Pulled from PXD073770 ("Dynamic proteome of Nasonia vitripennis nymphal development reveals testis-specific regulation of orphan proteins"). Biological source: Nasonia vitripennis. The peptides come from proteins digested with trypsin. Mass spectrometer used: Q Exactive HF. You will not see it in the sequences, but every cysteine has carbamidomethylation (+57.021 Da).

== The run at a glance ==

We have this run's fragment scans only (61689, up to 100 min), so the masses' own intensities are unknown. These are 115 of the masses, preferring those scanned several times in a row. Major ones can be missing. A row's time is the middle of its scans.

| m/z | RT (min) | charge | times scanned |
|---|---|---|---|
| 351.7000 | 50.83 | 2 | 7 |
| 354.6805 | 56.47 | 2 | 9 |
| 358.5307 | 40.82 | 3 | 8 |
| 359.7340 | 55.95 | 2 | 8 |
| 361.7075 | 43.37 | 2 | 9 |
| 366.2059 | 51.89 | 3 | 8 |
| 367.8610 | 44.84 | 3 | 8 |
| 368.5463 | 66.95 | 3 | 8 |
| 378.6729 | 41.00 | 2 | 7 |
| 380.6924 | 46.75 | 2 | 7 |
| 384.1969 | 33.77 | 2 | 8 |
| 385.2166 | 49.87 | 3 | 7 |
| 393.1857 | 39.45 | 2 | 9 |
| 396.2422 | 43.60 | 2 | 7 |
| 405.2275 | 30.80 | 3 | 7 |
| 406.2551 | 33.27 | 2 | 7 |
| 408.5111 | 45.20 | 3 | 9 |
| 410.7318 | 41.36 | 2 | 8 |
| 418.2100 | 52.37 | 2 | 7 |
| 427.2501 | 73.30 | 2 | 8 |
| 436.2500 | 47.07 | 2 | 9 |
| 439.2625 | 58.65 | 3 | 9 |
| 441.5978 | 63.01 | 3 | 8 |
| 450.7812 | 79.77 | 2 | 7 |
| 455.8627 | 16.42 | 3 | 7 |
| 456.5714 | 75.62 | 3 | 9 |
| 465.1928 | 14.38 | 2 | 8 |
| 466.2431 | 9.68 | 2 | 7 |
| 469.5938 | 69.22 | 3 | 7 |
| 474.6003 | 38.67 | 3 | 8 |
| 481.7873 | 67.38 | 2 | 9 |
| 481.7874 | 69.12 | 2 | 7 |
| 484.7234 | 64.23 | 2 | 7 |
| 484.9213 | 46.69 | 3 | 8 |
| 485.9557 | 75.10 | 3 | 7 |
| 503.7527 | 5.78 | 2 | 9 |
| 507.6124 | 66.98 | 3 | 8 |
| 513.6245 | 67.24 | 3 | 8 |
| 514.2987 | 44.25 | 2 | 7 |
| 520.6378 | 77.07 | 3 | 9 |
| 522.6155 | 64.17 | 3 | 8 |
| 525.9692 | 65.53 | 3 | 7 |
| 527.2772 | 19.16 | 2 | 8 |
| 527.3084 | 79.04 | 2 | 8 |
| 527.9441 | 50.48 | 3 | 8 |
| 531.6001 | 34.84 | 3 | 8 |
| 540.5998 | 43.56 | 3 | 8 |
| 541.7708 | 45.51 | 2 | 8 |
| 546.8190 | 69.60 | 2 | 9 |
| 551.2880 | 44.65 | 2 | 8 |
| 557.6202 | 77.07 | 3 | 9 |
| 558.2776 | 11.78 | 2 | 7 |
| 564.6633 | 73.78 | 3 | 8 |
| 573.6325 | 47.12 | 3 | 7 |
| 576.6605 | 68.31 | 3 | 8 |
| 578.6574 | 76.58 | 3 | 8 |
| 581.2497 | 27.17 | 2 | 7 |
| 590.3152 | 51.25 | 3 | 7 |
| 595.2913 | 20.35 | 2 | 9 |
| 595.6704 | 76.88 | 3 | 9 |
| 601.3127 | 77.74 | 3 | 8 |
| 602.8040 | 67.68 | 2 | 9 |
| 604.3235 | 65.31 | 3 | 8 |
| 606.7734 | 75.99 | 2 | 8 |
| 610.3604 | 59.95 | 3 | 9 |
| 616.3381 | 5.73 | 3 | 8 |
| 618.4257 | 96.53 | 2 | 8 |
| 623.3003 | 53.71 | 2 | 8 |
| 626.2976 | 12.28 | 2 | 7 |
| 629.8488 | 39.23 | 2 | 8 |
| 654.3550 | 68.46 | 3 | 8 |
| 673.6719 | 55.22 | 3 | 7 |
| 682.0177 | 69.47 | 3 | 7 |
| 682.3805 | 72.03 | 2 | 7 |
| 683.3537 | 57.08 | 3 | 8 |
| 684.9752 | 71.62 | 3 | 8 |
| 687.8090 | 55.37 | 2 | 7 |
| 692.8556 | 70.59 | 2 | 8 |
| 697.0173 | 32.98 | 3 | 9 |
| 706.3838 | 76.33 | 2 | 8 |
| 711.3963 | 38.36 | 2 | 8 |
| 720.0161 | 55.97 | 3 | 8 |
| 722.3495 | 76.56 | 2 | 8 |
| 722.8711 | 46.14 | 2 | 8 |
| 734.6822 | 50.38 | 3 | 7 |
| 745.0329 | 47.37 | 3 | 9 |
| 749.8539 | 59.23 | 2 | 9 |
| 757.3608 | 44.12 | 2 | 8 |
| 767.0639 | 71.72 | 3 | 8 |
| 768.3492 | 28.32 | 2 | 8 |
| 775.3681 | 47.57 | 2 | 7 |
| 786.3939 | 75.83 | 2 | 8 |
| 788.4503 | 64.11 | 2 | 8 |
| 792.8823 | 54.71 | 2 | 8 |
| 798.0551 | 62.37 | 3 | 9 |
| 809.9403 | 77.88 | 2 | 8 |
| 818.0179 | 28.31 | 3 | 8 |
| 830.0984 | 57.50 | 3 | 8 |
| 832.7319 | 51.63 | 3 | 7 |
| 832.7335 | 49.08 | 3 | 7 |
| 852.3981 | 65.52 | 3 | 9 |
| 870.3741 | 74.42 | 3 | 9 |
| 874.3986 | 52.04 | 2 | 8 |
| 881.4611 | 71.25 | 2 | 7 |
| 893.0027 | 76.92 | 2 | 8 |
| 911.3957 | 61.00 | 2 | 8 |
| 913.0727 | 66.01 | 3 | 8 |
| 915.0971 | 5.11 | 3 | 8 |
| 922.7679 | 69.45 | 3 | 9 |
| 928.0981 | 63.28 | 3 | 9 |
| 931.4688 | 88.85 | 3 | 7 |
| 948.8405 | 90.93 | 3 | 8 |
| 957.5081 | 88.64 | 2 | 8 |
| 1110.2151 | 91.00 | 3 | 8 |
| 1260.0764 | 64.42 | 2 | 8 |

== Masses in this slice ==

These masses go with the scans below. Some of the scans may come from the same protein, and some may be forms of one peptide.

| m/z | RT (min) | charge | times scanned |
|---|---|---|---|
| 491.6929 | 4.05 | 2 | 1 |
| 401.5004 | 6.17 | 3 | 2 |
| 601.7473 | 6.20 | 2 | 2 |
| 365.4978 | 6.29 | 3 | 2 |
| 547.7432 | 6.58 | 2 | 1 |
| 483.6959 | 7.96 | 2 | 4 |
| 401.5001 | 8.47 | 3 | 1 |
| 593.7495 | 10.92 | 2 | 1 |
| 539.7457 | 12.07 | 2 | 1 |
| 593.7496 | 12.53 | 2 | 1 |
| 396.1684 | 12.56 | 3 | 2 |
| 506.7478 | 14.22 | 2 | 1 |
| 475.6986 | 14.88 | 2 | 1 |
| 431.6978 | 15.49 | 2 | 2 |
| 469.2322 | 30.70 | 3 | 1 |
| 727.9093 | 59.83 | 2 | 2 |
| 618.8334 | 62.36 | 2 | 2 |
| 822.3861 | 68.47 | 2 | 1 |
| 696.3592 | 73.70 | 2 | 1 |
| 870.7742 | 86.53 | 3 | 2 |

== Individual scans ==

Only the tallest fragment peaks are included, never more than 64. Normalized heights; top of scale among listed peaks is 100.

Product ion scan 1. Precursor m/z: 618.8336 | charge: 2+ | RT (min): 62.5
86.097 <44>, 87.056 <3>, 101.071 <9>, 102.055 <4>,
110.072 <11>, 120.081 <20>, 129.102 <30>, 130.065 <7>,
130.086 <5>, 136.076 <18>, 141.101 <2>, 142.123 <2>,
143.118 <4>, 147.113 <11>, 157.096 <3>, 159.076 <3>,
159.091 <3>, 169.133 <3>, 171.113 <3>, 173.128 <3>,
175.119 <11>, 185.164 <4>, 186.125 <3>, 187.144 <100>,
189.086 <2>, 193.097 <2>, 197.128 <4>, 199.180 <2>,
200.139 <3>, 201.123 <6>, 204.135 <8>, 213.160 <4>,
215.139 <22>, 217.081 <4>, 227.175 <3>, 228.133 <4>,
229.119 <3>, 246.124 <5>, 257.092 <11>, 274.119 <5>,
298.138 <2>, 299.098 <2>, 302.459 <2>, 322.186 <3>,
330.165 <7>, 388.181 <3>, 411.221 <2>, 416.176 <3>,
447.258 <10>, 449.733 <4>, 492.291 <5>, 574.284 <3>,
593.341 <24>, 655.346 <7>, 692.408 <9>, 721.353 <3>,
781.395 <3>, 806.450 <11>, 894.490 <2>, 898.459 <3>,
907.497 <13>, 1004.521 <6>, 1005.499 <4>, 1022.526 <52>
Sequence: TIDTNVTAVFR
Match probability: 99%
Source protein: 15-hydroxyprostaglandin dehydrogenase [NAD(+)]-like (A0A7M7G6X8)
Ions assigned: 86.097 [Imm-L/I], 87.056 [Imm-N], 120.081 [Imm-F], 143.118 [AV-CO internal], 171.113 [AV internal], 173.128 [VT-CO internal], 175.119 [y1], 187.144 [a2], 189.086 [DT-CO internal], 197.128 [b2-H2O], 201.123 [VT internal], 215.139 [b2], 217.081 [DT internal], 229.119 [ID internal], 322.186 [y2], 330.165 [b3], 492.291 [y4], 593.341 [y5], 692.408 [y6], 806.450 [y7], 907.497 [y8], 1004.521 [y9-H2O], 1005.499 [y9-NH3], 1022.526 [y9]

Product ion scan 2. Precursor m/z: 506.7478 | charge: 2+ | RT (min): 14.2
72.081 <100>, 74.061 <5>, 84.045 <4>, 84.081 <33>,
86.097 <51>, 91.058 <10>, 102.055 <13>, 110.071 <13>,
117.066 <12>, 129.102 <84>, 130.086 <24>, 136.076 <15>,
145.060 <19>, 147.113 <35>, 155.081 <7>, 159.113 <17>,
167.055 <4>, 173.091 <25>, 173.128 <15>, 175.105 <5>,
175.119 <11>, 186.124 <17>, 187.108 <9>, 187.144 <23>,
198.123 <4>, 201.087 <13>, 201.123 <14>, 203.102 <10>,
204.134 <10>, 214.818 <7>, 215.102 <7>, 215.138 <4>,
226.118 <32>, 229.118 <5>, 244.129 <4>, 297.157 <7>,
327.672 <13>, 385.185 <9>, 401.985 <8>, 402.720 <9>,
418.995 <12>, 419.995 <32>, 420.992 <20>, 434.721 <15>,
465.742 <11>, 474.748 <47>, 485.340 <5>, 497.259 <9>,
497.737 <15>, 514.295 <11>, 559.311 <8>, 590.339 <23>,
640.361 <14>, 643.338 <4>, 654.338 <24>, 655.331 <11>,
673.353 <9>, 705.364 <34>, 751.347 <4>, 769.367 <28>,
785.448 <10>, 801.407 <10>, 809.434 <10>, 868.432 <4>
Sequence: GSVDGM[Oxidation]RFK
Match probability: 99%
Source protein: Uncharacterized protein (A0A7M7TCF4)
Ions assigned: 72.081 [Imm-V], 84.081 [Imm-K-NH3], 117.066 [a2], 129.102 [y1-H2O], 130.086 [y1-NH3], 145.060 [b2], 147.113 [y1], 226.118 [b3-H2O], 244.129 [b3], 327.672 [y5++], 385.185 [y6++], 402.720 [y7-CH4SO++], 434.721 [y7++], 474.748 [parent-CH4SO++], 497.737 [parent-H2O++], 590.339 [y5-CH4SO], 654.338 [y5], 705.364 [y6-CH4SO], 751.347 [y6-H2O], 769.367 [y6], 868.432 [y7]

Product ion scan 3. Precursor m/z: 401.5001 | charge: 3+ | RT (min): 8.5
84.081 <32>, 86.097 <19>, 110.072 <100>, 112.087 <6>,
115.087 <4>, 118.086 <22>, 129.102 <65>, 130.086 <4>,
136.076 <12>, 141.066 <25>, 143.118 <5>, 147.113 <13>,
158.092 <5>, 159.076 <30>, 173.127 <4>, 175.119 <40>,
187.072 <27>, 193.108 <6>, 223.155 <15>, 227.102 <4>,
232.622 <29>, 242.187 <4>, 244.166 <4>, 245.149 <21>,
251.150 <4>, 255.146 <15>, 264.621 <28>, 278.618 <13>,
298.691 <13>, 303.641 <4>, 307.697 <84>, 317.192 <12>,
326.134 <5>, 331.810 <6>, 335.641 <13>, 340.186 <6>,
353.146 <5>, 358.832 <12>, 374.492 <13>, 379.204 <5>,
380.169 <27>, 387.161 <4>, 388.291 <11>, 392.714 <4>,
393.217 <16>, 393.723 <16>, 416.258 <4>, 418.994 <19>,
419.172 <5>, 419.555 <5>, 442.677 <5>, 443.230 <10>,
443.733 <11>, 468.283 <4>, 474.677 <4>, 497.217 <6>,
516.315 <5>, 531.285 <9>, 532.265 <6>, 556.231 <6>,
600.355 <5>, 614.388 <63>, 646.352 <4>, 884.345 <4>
Sequence: M[Oxidation]RDHNM[Oxidation]MHV
Match probability: 65%
Runners-up: M[Oxidation]RDHNMM[Oxidation]HV 35%
Localization is not certain.
Source protein: Uncharacterized protein (A0A7M7TCF4)
Ions assigned (best match): 110.072 [Imm-H], 112.087 [Imm-R-NH3], 118.086 [y1], 255.146 [y2], 278.618 [b4++], 335.641 [b5++], 380.169 [parent-CH4SO+++], 419.172 [b3], 474.677 [b7++], 556.231 [b4]

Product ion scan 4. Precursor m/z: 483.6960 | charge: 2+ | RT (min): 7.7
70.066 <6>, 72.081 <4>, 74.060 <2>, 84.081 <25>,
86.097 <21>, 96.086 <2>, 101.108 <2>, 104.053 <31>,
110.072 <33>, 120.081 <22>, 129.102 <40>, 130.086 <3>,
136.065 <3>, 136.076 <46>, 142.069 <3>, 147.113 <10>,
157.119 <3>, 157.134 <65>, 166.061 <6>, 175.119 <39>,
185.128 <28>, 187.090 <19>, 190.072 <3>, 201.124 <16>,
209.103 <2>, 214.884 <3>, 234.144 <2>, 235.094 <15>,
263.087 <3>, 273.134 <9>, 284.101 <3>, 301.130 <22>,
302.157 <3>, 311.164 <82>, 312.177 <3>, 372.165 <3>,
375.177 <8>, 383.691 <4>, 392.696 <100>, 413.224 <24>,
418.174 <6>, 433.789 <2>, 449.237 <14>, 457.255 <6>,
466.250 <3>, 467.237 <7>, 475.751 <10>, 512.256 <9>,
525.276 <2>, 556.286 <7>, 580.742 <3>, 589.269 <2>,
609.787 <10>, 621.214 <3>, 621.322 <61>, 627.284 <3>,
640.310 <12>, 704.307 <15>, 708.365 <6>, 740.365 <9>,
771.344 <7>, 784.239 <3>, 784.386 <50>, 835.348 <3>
Sequence: MMDAM[Oxidation]HSK
Match probability: 90%
Source protein: Uncharacterized protein (A0A7M7TCF4)
Ions assigned: 84.081 [Imm-K-NH3], 101.108 [Imm-K], 104.053 [Imm-M], 110.072 [Imm-H], 129.102 [y1-H2O], 130.086 [y1-NH3], 147.113 [y1], 234.144 [y2], 235.094 [a2], 263.087 [b2], 418.174 [y7++], 525.276 [y5-CH4SO], 589.269 [y5], 704.307 [y6], 771.344 [y7-CH4SO], 835.348 [y7]

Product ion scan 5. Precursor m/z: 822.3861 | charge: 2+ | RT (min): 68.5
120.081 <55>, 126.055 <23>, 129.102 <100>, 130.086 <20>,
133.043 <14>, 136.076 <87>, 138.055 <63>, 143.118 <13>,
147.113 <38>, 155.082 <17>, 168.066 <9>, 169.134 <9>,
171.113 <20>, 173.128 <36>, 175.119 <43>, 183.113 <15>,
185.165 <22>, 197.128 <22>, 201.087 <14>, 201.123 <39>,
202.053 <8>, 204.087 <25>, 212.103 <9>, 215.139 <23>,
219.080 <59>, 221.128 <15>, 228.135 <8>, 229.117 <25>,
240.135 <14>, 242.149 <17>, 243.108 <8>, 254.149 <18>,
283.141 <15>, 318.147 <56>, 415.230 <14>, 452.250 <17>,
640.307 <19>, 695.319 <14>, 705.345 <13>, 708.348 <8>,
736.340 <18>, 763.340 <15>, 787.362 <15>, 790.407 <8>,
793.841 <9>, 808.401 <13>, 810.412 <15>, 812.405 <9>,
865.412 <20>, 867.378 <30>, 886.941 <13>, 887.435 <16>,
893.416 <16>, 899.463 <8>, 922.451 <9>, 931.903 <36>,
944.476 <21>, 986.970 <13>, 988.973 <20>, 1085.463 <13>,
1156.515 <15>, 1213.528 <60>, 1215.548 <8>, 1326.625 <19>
Sequence: AM[Oxidation]VIGACDGLGMAFSK
Match probability: 99%
Source protein: 15-hydroxyprostaglandin dehydrogenase [NAD(+)]-like (A0A7M7G6X8)
Ions assigned: 120.081 [Imm-F], 129.102 [y1-H2O], 130.086 [y1-NH3], 133.043 [Imm-C(cam)], 147.113 [y1], 155.082 [b2-CH4SO], 219.080 [b2], 228.135 [GLG internal], 242.149 [IGA internal], 254.149 [b3-CH4SO], 318.147 [b3], 452.250 [y4], 640.307 [y6], 810.412 [y8], 1085.463 [y10], 1156.515 [y11], 1213.528 [y12], 1326.625 [y13]

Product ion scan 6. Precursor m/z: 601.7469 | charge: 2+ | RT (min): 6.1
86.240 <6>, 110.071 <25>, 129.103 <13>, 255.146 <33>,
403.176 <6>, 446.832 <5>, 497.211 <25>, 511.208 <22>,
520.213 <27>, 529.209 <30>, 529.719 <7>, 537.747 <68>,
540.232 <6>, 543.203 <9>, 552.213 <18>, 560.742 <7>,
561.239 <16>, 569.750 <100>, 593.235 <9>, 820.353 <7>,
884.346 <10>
Sequence: MRDHNM[Oxidation]M[Oxidation]HV
Match probability: 95%
Source protein: Uncharacterized protein (A0A7M7TCF4)
Ions assigned: 110.071 [Imm-H], 255.146 [y2], 403.176 [b3], 540.232 [b4], 543.203 [b8++], 569.750 [parent-CH4SO++], 593.235 [parent-NH3++], 884.346 [b7-CH4SO]

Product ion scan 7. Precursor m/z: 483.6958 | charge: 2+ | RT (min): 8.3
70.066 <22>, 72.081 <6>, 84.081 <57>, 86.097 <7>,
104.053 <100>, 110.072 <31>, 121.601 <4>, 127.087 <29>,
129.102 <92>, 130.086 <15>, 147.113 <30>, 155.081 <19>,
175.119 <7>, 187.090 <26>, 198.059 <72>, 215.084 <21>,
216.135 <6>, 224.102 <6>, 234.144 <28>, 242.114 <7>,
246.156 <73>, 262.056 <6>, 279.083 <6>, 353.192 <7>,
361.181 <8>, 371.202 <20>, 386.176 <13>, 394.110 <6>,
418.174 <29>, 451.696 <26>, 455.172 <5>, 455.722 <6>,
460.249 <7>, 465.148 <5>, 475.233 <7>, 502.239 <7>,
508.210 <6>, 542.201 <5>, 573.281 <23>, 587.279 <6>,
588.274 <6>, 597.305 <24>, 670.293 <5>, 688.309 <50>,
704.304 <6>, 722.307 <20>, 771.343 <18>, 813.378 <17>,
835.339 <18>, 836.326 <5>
Same precursor as scan 4. A modification may sit on another residue here, which would move the fragments between the two sites. Shared peaks include that scan's y1, y2, y7 and y7++.
Sequence: MM[Oxidation]DAMHSK
Match probability: 99%
Source protein: Uncharacterized protein (A0A7M7TCF4)
Ions assigned: 84.081 [Imm-K-NH3], 104.053 [Imm-M], 110.072 [Imm-H], 129.102 [y1-H2O], 130.086 [y1-NH3], 147.113 [y1], 215.084 [b2-CH4SO], 216.135 [y2-H2O], 234.144 [y2], 279.083 [b2], 353.192 [y3-H2O], 371.202 [y3], 386.176 [y7-CH4SO++], 394.110 [b3], 418.174 [y7++], 451.696 [parent-CH4SO++], 455.172 [DAMH internal], 465.148 [b4], 502.239 [y4], 573.281 [y5], 670.293 [y6-H2O], 688.309 [y6], 771.343 [y7-CH4SO], 835.339 [y7]
Probably mixed in: GPSEHVDAR, charge 2, m/z 484.23; its peaks: 155.081 [b2], 175.119 [y1], 242.114 [b3], 246.156 [y2], 361.181 [y3], 460.249 [y4], 508.210 [b5], 722.307 [b7], 813.378 [y7]

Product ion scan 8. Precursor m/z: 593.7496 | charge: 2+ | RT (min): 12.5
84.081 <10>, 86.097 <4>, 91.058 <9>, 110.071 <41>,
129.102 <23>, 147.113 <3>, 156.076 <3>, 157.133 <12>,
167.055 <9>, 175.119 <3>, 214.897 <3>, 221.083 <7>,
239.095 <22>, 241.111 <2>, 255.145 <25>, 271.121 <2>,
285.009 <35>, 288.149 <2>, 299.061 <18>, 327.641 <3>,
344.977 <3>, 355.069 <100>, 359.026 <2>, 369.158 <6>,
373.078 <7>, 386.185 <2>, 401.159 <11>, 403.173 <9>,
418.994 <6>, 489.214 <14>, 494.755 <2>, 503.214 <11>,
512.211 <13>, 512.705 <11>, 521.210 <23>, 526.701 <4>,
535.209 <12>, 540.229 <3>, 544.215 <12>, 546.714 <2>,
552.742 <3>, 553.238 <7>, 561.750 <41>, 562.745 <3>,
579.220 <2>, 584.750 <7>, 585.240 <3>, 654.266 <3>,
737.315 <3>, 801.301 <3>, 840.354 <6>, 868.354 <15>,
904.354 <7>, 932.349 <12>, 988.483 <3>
Compared with scan 6, this peptide measures about 15.99 Da lighter. Recurring here: that scan's b3, b4 and y2. Shifted by that mass, divided by the ion's charge: scan 6's b8++ to 535.209.
Sequence: MRDHNM[Oxidation]MHV
Match probability: 99%
Source protein: Uncharacterized protein (A0A7M7TCF4)
Ions assigned: 110.071 [Imm-H], 255.145 [y2], 271.121 [b2-NH3], 288.149 [b2], 327.641 [b5++], 386.185 [y3], 401.159 [b6++], 403.173 [b3], 526.701 [b8-NH3++], 535.209 [b8++], 540.229 [b4], 561.750 [parent-CH4SO++], 584.750 [parent-H2O++], 585.240 [parent-NH3++], 654.266 [b5], 737.315 [b6-CH4SO], 801.301 [b6], 868.354 [b7-CH4SO], 904.354 [a7], 932.349 [b7]

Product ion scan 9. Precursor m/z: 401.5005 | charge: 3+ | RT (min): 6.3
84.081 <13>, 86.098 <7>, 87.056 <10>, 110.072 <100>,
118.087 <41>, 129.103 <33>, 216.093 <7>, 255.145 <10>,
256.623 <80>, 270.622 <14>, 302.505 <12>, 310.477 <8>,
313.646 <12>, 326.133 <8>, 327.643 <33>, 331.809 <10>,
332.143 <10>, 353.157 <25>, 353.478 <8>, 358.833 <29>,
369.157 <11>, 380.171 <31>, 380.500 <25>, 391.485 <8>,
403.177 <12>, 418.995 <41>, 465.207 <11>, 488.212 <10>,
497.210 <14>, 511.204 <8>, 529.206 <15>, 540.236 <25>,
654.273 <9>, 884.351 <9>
The same neutral mass as scan 6, at another charge and at about the same time. The peaks in common include that scan's b3, b4 and y2.
Sequence: MRDHNM[Oxidation]M[Oxidation]HV
Match probability: 99%
Source protein: Uncharacterized protein (A0A7M7TCF4)
Ions assigned: 87.056 [Imm-N], 110.072 [Imm-H], 118.087 [y1], 255.145 [y2], 270.622 [b4++], 327.643 [b5++], 380.171 [parent-CH4SO+++], 403.177 [b3], 540.236 [b4], 654.273 [b5], 884.351 [b7-CH4SO]

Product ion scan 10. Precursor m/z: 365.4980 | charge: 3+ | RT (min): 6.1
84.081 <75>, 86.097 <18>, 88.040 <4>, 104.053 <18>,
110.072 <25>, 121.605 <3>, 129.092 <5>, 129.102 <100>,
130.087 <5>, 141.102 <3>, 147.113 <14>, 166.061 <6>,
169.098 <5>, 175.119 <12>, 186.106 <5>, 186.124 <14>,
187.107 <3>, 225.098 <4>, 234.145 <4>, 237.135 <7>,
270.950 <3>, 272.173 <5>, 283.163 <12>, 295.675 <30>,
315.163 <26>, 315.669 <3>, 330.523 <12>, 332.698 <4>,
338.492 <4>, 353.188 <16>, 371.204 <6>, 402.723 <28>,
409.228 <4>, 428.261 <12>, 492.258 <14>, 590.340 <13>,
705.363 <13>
Sequence: KMMDAM[Oxidation]HSK
Match probability: 40%
Runners-up: KMM[Oxidation]DAMHSK 35%; KM[Oxidation]MDAMHSK 15%
Localization is not certain.
Source protein: Uncharacterized protein (A0A7M7TCF4)
Ions assigned (best match): 84.081 [Imm-K-NH3], 88.040 [Imm-D], 104.053 [Imm-M], 110.072 [Imm-H], 129.102 [y1-H2O], 130.087 [y1-NH3], 147.113 [y1], 186.106 [y3++], 234.145 [y2], 353.188 [y3-H2O], 371.204 [y3]

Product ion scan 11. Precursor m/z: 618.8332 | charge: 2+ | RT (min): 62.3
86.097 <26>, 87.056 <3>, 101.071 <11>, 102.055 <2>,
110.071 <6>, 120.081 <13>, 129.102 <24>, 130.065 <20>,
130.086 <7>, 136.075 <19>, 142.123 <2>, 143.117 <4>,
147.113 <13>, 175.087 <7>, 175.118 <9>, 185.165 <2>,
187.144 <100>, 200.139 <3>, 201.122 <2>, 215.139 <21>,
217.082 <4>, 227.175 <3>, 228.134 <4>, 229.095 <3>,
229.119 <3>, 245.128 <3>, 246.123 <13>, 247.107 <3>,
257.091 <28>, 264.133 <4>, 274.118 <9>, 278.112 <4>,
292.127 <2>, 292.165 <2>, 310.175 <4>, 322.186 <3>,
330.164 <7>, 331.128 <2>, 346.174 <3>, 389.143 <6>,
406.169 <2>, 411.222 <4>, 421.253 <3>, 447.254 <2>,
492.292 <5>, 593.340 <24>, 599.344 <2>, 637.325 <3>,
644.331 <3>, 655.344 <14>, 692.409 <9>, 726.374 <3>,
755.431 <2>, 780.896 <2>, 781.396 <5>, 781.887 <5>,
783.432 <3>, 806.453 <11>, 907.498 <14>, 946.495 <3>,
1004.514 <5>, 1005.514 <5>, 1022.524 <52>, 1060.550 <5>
The same precursor as scan 1 and at about the same time. Recurring here: that scan's y1, y2, y4, y5, y6, y7, y8 and y9.
Sequence: TIDTNVTAVFR
Match probability: 99%
Source protein: 15-hydroxyprostaglandin dehydrogenase [NAD(+)]-like (A0A7M7G6X8)
Ions assigned: 86.097 [Imm-L/I], 87.056 [Imm-N], 120.081 [Imm-F], 175.118 [y1], 187.144 [a2], 201.122 [VT internal], 215.139 [b2], 217.082 [DT internal], 229.119 [ID internal], 322.186 [y2], 330.164 [b3], 421.253 [y3], 492.292 [y4], 593.340 [y5], 692.409 [y6], 806.453 [y7], 907.498 [y8], 1004.514 [y9-H2O], 1005.514 [y9-H2O 13C], 1022.524 [y9]

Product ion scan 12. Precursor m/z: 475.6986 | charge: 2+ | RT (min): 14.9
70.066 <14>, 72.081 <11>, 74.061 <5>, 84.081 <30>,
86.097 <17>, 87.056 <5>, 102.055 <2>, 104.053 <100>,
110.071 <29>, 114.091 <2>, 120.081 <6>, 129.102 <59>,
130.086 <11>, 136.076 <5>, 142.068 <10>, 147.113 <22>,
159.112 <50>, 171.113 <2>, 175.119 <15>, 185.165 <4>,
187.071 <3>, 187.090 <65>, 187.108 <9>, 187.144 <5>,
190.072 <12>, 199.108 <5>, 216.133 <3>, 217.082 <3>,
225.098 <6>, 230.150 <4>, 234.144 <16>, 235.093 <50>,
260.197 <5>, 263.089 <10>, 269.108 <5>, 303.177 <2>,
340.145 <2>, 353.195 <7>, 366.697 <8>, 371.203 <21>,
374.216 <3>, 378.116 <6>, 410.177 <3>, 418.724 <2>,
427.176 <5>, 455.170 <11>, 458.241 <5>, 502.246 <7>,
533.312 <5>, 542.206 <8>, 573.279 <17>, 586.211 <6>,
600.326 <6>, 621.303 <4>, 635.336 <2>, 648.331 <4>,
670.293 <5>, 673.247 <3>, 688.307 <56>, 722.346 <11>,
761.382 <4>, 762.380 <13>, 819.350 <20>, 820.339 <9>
Against scan 7, this peptide measures about 15.99 Da lighter. The peaks in common include that scan's y1, y2, y3, y4, y5 and y6. Moved by the same mass, divided by the ion's charge: that scan's b2 to 263.089, b3 to 378.116, y7 to 819.350, y7++ to 410.177.
Sequence: MMDAMHSK
Match probability: 99%
Source protein: Uncharacterized protein (A0A7M7TCF4)
Ions assigned: 84.081 [Imm-K-NH3], 104.053 [Imm-M], 110.071 [Imm-H], 129.102 [y1-H2O], 130.086 [y1-NH3], 147.113 [y1], 187.071 [DA internal], 216.133 [y2-H2O], 225.098 [HS internal], 234.144 [y2], 235.093 [a2], 263.089 [b2], 269.108 [MH internal], 340.145 [AMH internal], 353.195 [y3-H2O], 371.203 [y3], 378.116 [b3], 410.177 [y7++], 427.176 [AMHS internal], 455.170 [DAMH internal], 502.246 [y4], 573.279 [y5], 670.293 [y6-H2O], 688.307 [y6], 819.350 [y7]

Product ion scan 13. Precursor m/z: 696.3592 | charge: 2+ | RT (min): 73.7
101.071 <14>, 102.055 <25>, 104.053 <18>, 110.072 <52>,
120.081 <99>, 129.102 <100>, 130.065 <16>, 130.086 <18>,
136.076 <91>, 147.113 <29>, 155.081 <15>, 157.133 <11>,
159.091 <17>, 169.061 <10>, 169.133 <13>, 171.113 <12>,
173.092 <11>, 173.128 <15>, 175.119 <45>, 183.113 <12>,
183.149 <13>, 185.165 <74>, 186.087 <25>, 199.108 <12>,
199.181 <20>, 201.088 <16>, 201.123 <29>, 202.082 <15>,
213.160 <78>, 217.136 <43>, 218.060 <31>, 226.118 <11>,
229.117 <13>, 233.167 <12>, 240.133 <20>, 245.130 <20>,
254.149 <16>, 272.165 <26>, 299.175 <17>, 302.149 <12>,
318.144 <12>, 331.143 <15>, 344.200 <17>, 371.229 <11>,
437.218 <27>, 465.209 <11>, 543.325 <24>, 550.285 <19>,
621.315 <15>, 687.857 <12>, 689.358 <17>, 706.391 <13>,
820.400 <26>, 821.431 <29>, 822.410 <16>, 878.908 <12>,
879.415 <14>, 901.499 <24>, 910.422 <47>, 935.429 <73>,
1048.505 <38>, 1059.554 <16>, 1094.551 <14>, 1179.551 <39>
Sequence: VLMIDMNETLGR
Match probability: 90%
Source protein: 15-hydroxyprostaglandin dehydrogenase [NAD(+)]-like (A0A7M7G6X8)
Ions assigned: 102.055 [Imm-E], 104.053 [Imm-M], 175.119 [y1], 185.165 [a2], 213.160 [b2], 344.200 [b3], 689.358 [y6], 820.400 [y7], 935.429 [y8], 1048.505 [y9], 1179.551 [y10]

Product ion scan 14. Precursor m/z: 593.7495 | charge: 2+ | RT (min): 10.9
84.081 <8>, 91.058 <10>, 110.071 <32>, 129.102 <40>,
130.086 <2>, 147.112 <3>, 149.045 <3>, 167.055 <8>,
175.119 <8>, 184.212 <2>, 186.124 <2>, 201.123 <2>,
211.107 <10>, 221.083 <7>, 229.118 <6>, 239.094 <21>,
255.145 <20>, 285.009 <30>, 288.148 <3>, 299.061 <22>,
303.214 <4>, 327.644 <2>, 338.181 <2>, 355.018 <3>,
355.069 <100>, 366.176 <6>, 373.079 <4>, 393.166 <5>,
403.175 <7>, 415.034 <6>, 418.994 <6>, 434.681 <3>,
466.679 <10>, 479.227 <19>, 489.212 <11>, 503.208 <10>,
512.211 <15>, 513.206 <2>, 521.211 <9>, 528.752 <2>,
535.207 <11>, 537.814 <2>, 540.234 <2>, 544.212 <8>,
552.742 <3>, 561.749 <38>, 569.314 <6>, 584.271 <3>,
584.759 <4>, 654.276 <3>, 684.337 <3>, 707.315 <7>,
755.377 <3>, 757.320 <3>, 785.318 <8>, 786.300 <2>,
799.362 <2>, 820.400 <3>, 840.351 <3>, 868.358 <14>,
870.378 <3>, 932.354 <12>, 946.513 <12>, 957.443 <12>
The same precursor as scan 8, but 2 min earlier. A modification may sit on another residue here, which would move the fragments between the two sites. Recurring here: scan 8's b2, b3, b4, b5, b5++, b7, b8++ and y2.
Sequence: MRDHNMM[Oxidation]HV
Match probability: 98%
Source protein: Uncharacterized protein (A0A7M7TCF4)
Ions assigned: 110.071 [Imm-H], 255.145 [y2], 288.148 [b2], 327.644 [b5++], 338.181 [y3-CH4SO], 393.166 [b6++], 403.175 [b3], 466.679 [b7++], 535.207 [b8++], 540.234 [b4], 561.749 [parent-CH4SO++], 654.276 [b5], 757.320 [a6], 785.318 [b6], 868.358 [b7-CH4SO], 932.354 [b7]

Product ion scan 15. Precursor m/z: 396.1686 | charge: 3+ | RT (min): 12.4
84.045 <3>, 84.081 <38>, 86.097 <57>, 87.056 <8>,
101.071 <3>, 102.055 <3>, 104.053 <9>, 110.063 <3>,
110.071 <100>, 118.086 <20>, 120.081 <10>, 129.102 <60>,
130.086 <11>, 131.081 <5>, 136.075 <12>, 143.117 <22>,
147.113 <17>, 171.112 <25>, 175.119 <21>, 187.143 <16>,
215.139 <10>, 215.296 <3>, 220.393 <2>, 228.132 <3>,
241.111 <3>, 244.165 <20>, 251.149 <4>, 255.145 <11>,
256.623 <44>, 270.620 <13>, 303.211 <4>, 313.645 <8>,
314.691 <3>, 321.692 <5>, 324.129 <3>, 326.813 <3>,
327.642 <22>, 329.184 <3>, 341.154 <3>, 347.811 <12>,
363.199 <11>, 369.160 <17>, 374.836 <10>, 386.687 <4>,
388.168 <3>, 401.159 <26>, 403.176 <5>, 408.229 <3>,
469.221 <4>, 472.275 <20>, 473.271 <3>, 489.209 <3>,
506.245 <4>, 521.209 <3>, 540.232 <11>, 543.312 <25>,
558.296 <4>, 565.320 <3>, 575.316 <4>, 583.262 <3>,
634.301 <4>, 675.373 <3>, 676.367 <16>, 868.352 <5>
The same neutral mass as scan 14, in a different charge state, but 2 min later. A modification may sit on another residue here, which would move the fragments between the two sites. Shared peaks include scan 14's b3, b4, b5++ and y2.
Sequence: MRDHNM[Oxidation]MHV
Match probability: 95%
Source protein: Uncharacterized protein (A0A7M7TCF4)
Ions assigned: 87.056 [Imm-N], 104.053 [Imm-M], 110.071 [Imm-H], 118.086 [y1], 255.145 [y2], 270.620 [b4++], 327.642 [b5++], 374.836 [parent-CH4SO+++], 401.159 [b6++], 403.176 [b3], 469.221 [y4-CH4SO], 540.232 [b4], 583.262 [y5-CH4SO], 868.352 [b7-CH4SO]

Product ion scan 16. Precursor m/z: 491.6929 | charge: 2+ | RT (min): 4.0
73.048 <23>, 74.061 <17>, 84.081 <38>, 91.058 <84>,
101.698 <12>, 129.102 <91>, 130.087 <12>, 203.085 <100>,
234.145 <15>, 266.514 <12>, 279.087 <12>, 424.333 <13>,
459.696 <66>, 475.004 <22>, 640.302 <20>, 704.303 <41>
Relative to scan 4, the neutral mass is about 15.99 Da heavier. Recurring here: that scan's y2 and y6. Shifted by that mass: that scan's b2 to 279.087.
Sequence: MM[Oxidation]DAM[Oxidation]HSK
Match probability: 55%
Runners-up: M[Oxidation]MDAM[Oxidation]HSK 35%
Localization is not certain.
Source protein: Uncharacterized protein (A0A7M7TCF4)
Ions assigned (best match): 84.081 [Imm-K-NH3], 129.102 [y1-H2O], 130.087 [y1-NH3], 234.145 [y2], 279.087 [b2], 459.696 [parent-CH4SO++], 640.302 [y6-CH4SO], 704.303 [y6]

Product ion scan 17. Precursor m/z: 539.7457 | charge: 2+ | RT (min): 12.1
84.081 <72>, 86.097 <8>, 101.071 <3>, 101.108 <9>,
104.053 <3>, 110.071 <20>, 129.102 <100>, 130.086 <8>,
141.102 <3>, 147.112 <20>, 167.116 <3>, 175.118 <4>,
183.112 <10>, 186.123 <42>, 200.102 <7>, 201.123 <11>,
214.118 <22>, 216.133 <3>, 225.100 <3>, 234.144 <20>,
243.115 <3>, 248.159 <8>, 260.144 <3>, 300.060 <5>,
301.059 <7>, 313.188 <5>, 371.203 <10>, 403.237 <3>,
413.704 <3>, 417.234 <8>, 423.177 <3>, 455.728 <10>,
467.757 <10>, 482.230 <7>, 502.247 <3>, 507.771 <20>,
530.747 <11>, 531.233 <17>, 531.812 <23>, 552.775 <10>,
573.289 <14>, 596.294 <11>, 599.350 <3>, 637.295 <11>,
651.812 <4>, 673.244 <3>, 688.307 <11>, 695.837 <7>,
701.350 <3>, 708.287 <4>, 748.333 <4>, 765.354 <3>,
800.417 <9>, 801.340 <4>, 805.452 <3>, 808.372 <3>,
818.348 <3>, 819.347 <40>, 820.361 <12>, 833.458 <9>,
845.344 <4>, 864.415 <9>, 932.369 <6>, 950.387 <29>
Compared with scan 12, this peptide measures about 128.09 Da heavier. Shared peaks include that scan's y1, y2, y3, y4, y6 and y7.
Sequence: KMMDAMHSK
Match probability: 99%
Source protein: Uncharacterized protein (A0A7M7TCF4)
Ions assigned: 84.081 [Imm-K-NH3], 101.108 [a1], 104.053 [Imm-M], 110.071 [Imm-H], 129.102 [y1-H2O], 130.086 [y1-NH3], 147.112 [y1], 216.133 [y2-H2O], 234.144 [y2], 243.115 [b2-NH3], 260.144 [b2], 371.203 [y3], 423.177 [b7++], 502.247 [y4], 531.233 [parent-NH3++], 688.307 [y6], 708.287 [b6], 801.340 [y7-H2O], 819.347 [y7], 845.344 [b7], 932.369 [b8], 950.387 [y8]

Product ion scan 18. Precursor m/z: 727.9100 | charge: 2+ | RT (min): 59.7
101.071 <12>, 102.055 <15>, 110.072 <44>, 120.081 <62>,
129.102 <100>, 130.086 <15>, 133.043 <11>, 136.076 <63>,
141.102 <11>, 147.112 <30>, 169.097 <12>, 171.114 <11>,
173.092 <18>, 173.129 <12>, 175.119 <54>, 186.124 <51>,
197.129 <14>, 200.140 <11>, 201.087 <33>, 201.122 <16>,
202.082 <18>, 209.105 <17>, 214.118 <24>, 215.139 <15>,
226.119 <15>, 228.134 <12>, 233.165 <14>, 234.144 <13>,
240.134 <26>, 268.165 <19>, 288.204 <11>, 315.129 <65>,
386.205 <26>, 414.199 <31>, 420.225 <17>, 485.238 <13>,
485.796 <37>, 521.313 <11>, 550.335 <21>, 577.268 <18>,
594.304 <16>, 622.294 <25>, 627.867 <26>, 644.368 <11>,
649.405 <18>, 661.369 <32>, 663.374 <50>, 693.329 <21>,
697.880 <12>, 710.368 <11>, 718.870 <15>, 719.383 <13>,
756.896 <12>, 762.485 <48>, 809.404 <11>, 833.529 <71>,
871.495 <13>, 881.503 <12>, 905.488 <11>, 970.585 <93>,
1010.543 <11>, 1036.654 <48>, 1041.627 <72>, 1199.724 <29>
Sequence: AENVAHALVYVIR
Match probability: 99%
Source protein: 15-hydroxyprostaglandin dehydrogenase [NAD(+)]-like (A0A7M7G6X8)
Ions assigned: 102.055 [Imm-E], 110.072 [Imm-H], 136.076 [Imm-Y], 171.114 [VA internal], 173.092 [a2], 175.119 [y1], 186.124 [NV-CO internal], 201.087 [b2], 209.105 [AH internal], 214.118 [NV internal], 288.204 [y2], 315.129 [b3], 386.205 [a4], 414.199 [b4], 485.238 [b5], 485.796 [y8++], 521.313 [y9++], 550.335 [y4], 594.304 [a6], 622.294 [b6], 627.867 [y11++], 649.405 [y5], 693.329 [b7], 719.383 [parent-NH3++], 762.485 [y6], 833.529 [y7], 905.488 [b9], 970.585 [y8], 1041.627 [y9]

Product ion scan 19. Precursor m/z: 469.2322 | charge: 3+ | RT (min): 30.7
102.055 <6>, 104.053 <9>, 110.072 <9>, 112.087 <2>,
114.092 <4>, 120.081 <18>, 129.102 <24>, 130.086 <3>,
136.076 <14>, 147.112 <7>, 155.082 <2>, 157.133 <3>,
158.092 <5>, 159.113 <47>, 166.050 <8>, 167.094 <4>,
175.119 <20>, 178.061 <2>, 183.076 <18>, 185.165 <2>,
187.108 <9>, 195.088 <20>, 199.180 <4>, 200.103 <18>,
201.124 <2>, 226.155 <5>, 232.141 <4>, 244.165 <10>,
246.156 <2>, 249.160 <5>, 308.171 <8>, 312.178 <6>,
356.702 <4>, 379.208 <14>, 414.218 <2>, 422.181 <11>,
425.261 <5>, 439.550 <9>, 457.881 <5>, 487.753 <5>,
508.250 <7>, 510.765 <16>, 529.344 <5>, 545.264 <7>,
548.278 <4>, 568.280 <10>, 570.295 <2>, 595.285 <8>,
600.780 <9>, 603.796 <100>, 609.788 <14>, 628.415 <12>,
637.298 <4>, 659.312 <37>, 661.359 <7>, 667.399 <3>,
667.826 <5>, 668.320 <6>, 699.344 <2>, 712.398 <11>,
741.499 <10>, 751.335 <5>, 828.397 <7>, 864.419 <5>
Sequence: AQADRLNEEFGR
Match probability: 99%
Source protein: 15-hydroxyprostaglandin dehydrogenase [NAD(+)]-like (A0A7M7G6X8)
Ions assigned: 102.055 [Imm-E], 112.087 [Imm-R-NH3], 120.081 [Imm-F], 158.092 [y1-NH3], 175.119 [y1], 183.076 [b2-NH3], 200.103 [b2], 232.141 [y2], 379.208 [y3], 508.250 [y4], 510.765 [y8++], 568.280 [y9++], 595.285 [y10-NH3++], 603.796 [y10++], 637.298 [y5], 659.312 [y11-NH3++], 667.826 [y11++], 751.335 [y6], 864.419 [y7]

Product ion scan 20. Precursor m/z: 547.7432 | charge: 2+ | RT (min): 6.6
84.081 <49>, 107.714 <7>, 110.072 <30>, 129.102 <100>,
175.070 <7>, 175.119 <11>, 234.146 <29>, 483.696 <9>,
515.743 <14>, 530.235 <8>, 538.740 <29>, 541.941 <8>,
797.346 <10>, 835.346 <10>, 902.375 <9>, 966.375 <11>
Compared with scan 17, this peptide measures about 15.99 Da heavier. Shared peaks include that scan's y2. Shifted by that mass: that scan's y7 to 835.346, y8 to 966.375.
Sequence: KMM[Oxidation]DAMHSK
Match probability: 55%
Runners-up: KMMDAM[Oxidation]HSK 35%
Localization is not certain.
Source protein: Uncharacterized protein (A0A7M7TCF4)
Ions assigned (best match): 84.081 [Imm-K-NH3], 110.072 [Imm-H], 129.102 [y1-H2O], 234.146 [y2], 483.696 [y8++], 515.743 [parent-CH4SO++], 538.740 [parent-H2O++], 797.346 [b7-CH4SO], 835.346 [y7], 966.375 [y8]

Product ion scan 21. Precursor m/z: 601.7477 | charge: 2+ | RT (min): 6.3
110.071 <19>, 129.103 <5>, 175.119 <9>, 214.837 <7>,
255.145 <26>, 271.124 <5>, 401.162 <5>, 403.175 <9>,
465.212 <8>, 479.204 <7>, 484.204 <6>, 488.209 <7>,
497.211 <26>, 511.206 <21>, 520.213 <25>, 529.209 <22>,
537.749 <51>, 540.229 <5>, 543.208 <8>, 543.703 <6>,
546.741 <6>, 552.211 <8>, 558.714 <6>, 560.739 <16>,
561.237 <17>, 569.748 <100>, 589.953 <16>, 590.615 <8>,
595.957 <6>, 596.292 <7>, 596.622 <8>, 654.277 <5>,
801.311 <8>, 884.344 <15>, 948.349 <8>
The same neutral mass as scan 9, in a different charge state and at about the same time. The peaks in common include that scan's b3, b4, b5 and y2.
Sequence: MRDHNM[Oxidation]M[Oxidation]HV
Match probability: 99%
Source protein: Uncharacterized protein (A0A7M7TCF4)
Ions assigned: 110.071 [Imm-H], 255.145 [y2], 271.124 [b2-NH3], 401.162 [b6++], 403.175 [b3], 540.229 [b4], 543.208 [b8++], 569.748 [parent-CH4SO++], 654.277 [b5], 801.311 [b6], 884.344 [b7-CH4SO], 948.349 [b7]

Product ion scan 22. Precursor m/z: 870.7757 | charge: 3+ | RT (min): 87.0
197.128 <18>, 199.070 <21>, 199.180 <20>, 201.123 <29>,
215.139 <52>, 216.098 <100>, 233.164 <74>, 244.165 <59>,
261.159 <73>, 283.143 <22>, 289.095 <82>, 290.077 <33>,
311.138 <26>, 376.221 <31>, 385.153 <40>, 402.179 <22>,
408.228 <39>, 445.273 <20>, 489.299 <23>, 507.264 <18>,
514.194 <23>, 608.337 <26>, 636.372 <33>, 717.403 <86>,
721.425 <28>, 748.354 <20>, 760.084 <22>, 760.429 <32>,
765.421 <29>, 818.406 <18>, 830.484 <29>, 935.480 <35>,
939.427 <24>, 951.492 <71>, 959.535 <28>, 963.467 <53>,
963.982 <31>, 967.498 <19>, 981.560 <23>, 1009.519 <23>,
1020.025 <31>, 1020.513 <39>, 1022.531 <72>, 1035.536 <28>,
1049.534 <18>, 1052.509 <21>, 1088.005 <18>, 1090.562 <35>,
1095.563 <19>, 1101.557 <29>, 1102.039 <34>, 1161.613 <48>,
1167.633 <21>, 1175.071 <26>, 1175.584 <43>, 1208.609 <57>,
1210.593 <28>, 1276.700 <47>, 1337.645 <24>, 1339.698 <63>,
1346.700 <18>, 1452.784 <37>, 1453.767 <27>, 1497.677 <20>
Sequence: LFFYISSFEEGKAMELPIFGQR at M+1
Match probability: 99%
Source protein: Uncharacterized protein (A0A7M7TCF4)
Ions assigned: 233.164 [a2], 261.159 [b2], 408.228 [b3], 507.264 [y4], 717.403 [y6], 830.484 [y7], 959.535 [y8], 963.467 [y17++], 1020.025 [y18++], 1090.562 [y9], 1101.557 [y19++], 1161.613 [y10], 1175.071 [y20++], 1346.700 [y12]

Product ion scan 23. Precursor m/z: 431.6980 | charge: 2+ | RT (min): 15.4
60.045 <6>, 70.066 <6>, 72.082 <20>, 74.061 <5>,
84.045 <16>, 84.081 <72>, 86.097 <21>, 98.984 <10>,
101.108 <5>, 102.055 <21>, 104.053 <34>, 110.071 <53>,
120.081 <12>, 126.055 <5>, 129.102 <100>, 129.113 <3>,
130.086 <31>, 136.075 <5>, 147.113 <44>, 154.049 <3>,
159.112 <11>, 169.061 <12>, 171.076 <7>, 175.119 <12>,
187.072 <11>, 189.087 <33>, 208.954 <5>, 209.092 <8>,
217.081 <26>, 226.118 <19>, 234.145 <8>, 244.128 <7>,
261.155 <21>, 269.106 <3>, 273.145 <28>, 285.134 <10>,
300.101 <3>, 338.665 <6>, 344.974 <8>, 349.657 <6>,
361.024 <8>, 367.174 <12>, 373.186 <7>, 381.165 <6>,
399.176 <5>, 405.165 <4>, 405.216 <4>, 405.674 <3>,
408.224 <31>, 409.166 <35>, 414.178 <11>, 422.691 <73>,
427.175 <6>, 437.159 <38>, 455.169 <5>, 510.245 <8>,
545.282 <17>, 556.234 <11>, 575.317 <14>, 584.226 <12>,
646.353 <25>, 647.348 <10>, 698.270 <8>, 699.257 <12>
Sequence: EGMHFNK
Match probability: 99%
Source protein: Uncharacterized protein (A0A7M7TCF4)
Ions assigned: 84.045 [Imm-E-H2O], 84.081 [Imm-K-NH3], 101.108 [Imm-K], 102.055 [a1], 104.053 [Imm-M], 110.071 [Imm-H], 120.081 [Imm-F], 129.102 [y1-H2O], 130.086 [y1-NH3], 147.113 [y1], 169.061 [b2-H2O], 187.072 [b2], 244.128 [y2-NH3], 261.155 [y2], 269.106 [MH internal], 273.145 [y4++], 285.134 [HF internal], 300.101 [b3-H2O], 338.665 [y5++], 367.174 [y6++], 399.176 [HFN internal], 408.224 [y3], 422.691 [parent-H2O++], 427.175 [a4], 437.159 [b4-H2O], 455.169 [b4], 545.282 [y4], 584.226 [b5-H2O], 698.270 [b6-H2O], 699.257 [b6-NH3]

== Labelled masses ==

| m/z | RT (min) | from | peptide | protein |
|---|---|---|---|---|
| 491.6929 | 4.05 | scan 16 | MM[Oxidation]DAM[Oxidation]HSK (site uncertain) | Uncharacterized protein (A0A7M7TCF4) |
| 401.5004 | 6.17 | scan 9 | MRDHNM[Oxidation]M[Oxidation]HV | Uncharacterized protein (A0A7M7TCF4) |
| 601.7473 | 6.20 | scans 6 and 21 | MRDHNM[Oxidation]M[Oxidation]HV | Uncharacterized protein (A0A7M7TCF4) |
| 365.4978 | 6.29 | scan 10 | KMMDAM[Oxidation]HSK (site uncertain) | Uncharacterized protein (A0A7M7TCF4) |
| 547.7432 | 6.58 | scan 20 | KMM[Oxidation]DAMHSK (site uncertain) | Uncharacterized protein (A0A7M7TCF4) |
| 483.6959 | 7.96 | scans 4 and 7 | MM[Oxidation]DAMHSK | Uncharacterized protein (A0A7M7TCF4) |
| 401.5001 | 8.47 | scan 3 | M[Oxidation]RDHNM[Oxidation]MHV (site uncertain) | Uncharacterized protein (A0A7M7TCF4) |
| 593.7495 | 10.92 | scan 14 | MRDHNMM[Oxidation]HV | Uncharacterized protein (A0A7M7TCF4) |
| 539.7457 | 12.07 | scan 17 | KMMDAMHSK | Uncharacterized protein (A0A7M7TCF4) |
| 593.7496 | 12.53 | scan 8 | MRDHNM[Oxidation]MHV | Uncharacterized protein (A0A7M7TCF4) |
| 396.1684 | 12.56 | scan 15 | MRDHNM[Oxidation]MHV | Uncharacterized protein (A0A7M7TCF4) |
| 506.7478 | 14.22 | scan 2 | GSVDGM[Oxidation]RFK | Uncharacterized protein (A0A7M7TCF4) |
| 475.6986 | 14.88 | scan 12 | MMDAMHSK | Uncharacterized protein (A0A7M7TCF4) |
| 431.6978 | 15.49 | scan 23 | EGMHFNK | Uncharacterized protein (A0A7M7TCF4) |
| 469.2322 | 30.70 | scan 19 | AQADRLNEEFGR | 15-hydroxyprostaglandin dehydrogenase [NAD(+)]-like (A0A7M7G6X8) |
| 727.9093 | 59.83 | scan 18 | AENVAHALVYVIR | 15-hydroxyprostaglandin dehydrogenase [NAD(+)]-like (A0A7M7G6X8) |
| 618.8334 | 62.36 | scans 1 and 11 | TIDTNVTAVFR | 15-hydroxyprostaglandin dehydrogenase [NAD(+)]-like (A0A7M7G6X8) |
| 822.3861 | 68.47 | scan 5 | AM[Oxidation]VIGACDGLGMAFSK | 15-hydroxyprostaglandin dehydrogenase [NAD(+)]-like (A0A7M7G6X8) |
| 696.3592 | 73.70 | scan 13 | VLMIDMNETLGR | 15-hydroxyprostaglandin dehydrogenase [NAD(+)]-like (A0A7M7G6X8) |
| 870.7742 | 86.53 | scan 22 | LFFYISSFEEGKAMELPIFGQR at M+1 | Uncharacterized protein (A0A7M7TCF4) |

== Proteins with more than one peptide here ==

- Scans 1, 5, 11, 13, 18 and 19: 5 peptides of 15-hydroxyprostaglandin dehydrogenase [NAD(+)]-like (A0A7M7G6X8). These scans cover residues 75-90, 100-123, 171-181 and 286-298 of its 329 residues.
- Scans 2, 3, 4, 6, 7, 8, 9, 10, 12, 14, 15, 16, 17, 20, 21, 22 and 23: 6 peptides of Uncharacterized protein (A0A7M7TCF4). These scans cover residues 599-614, 628-658 and 774-782 of its 782 residues.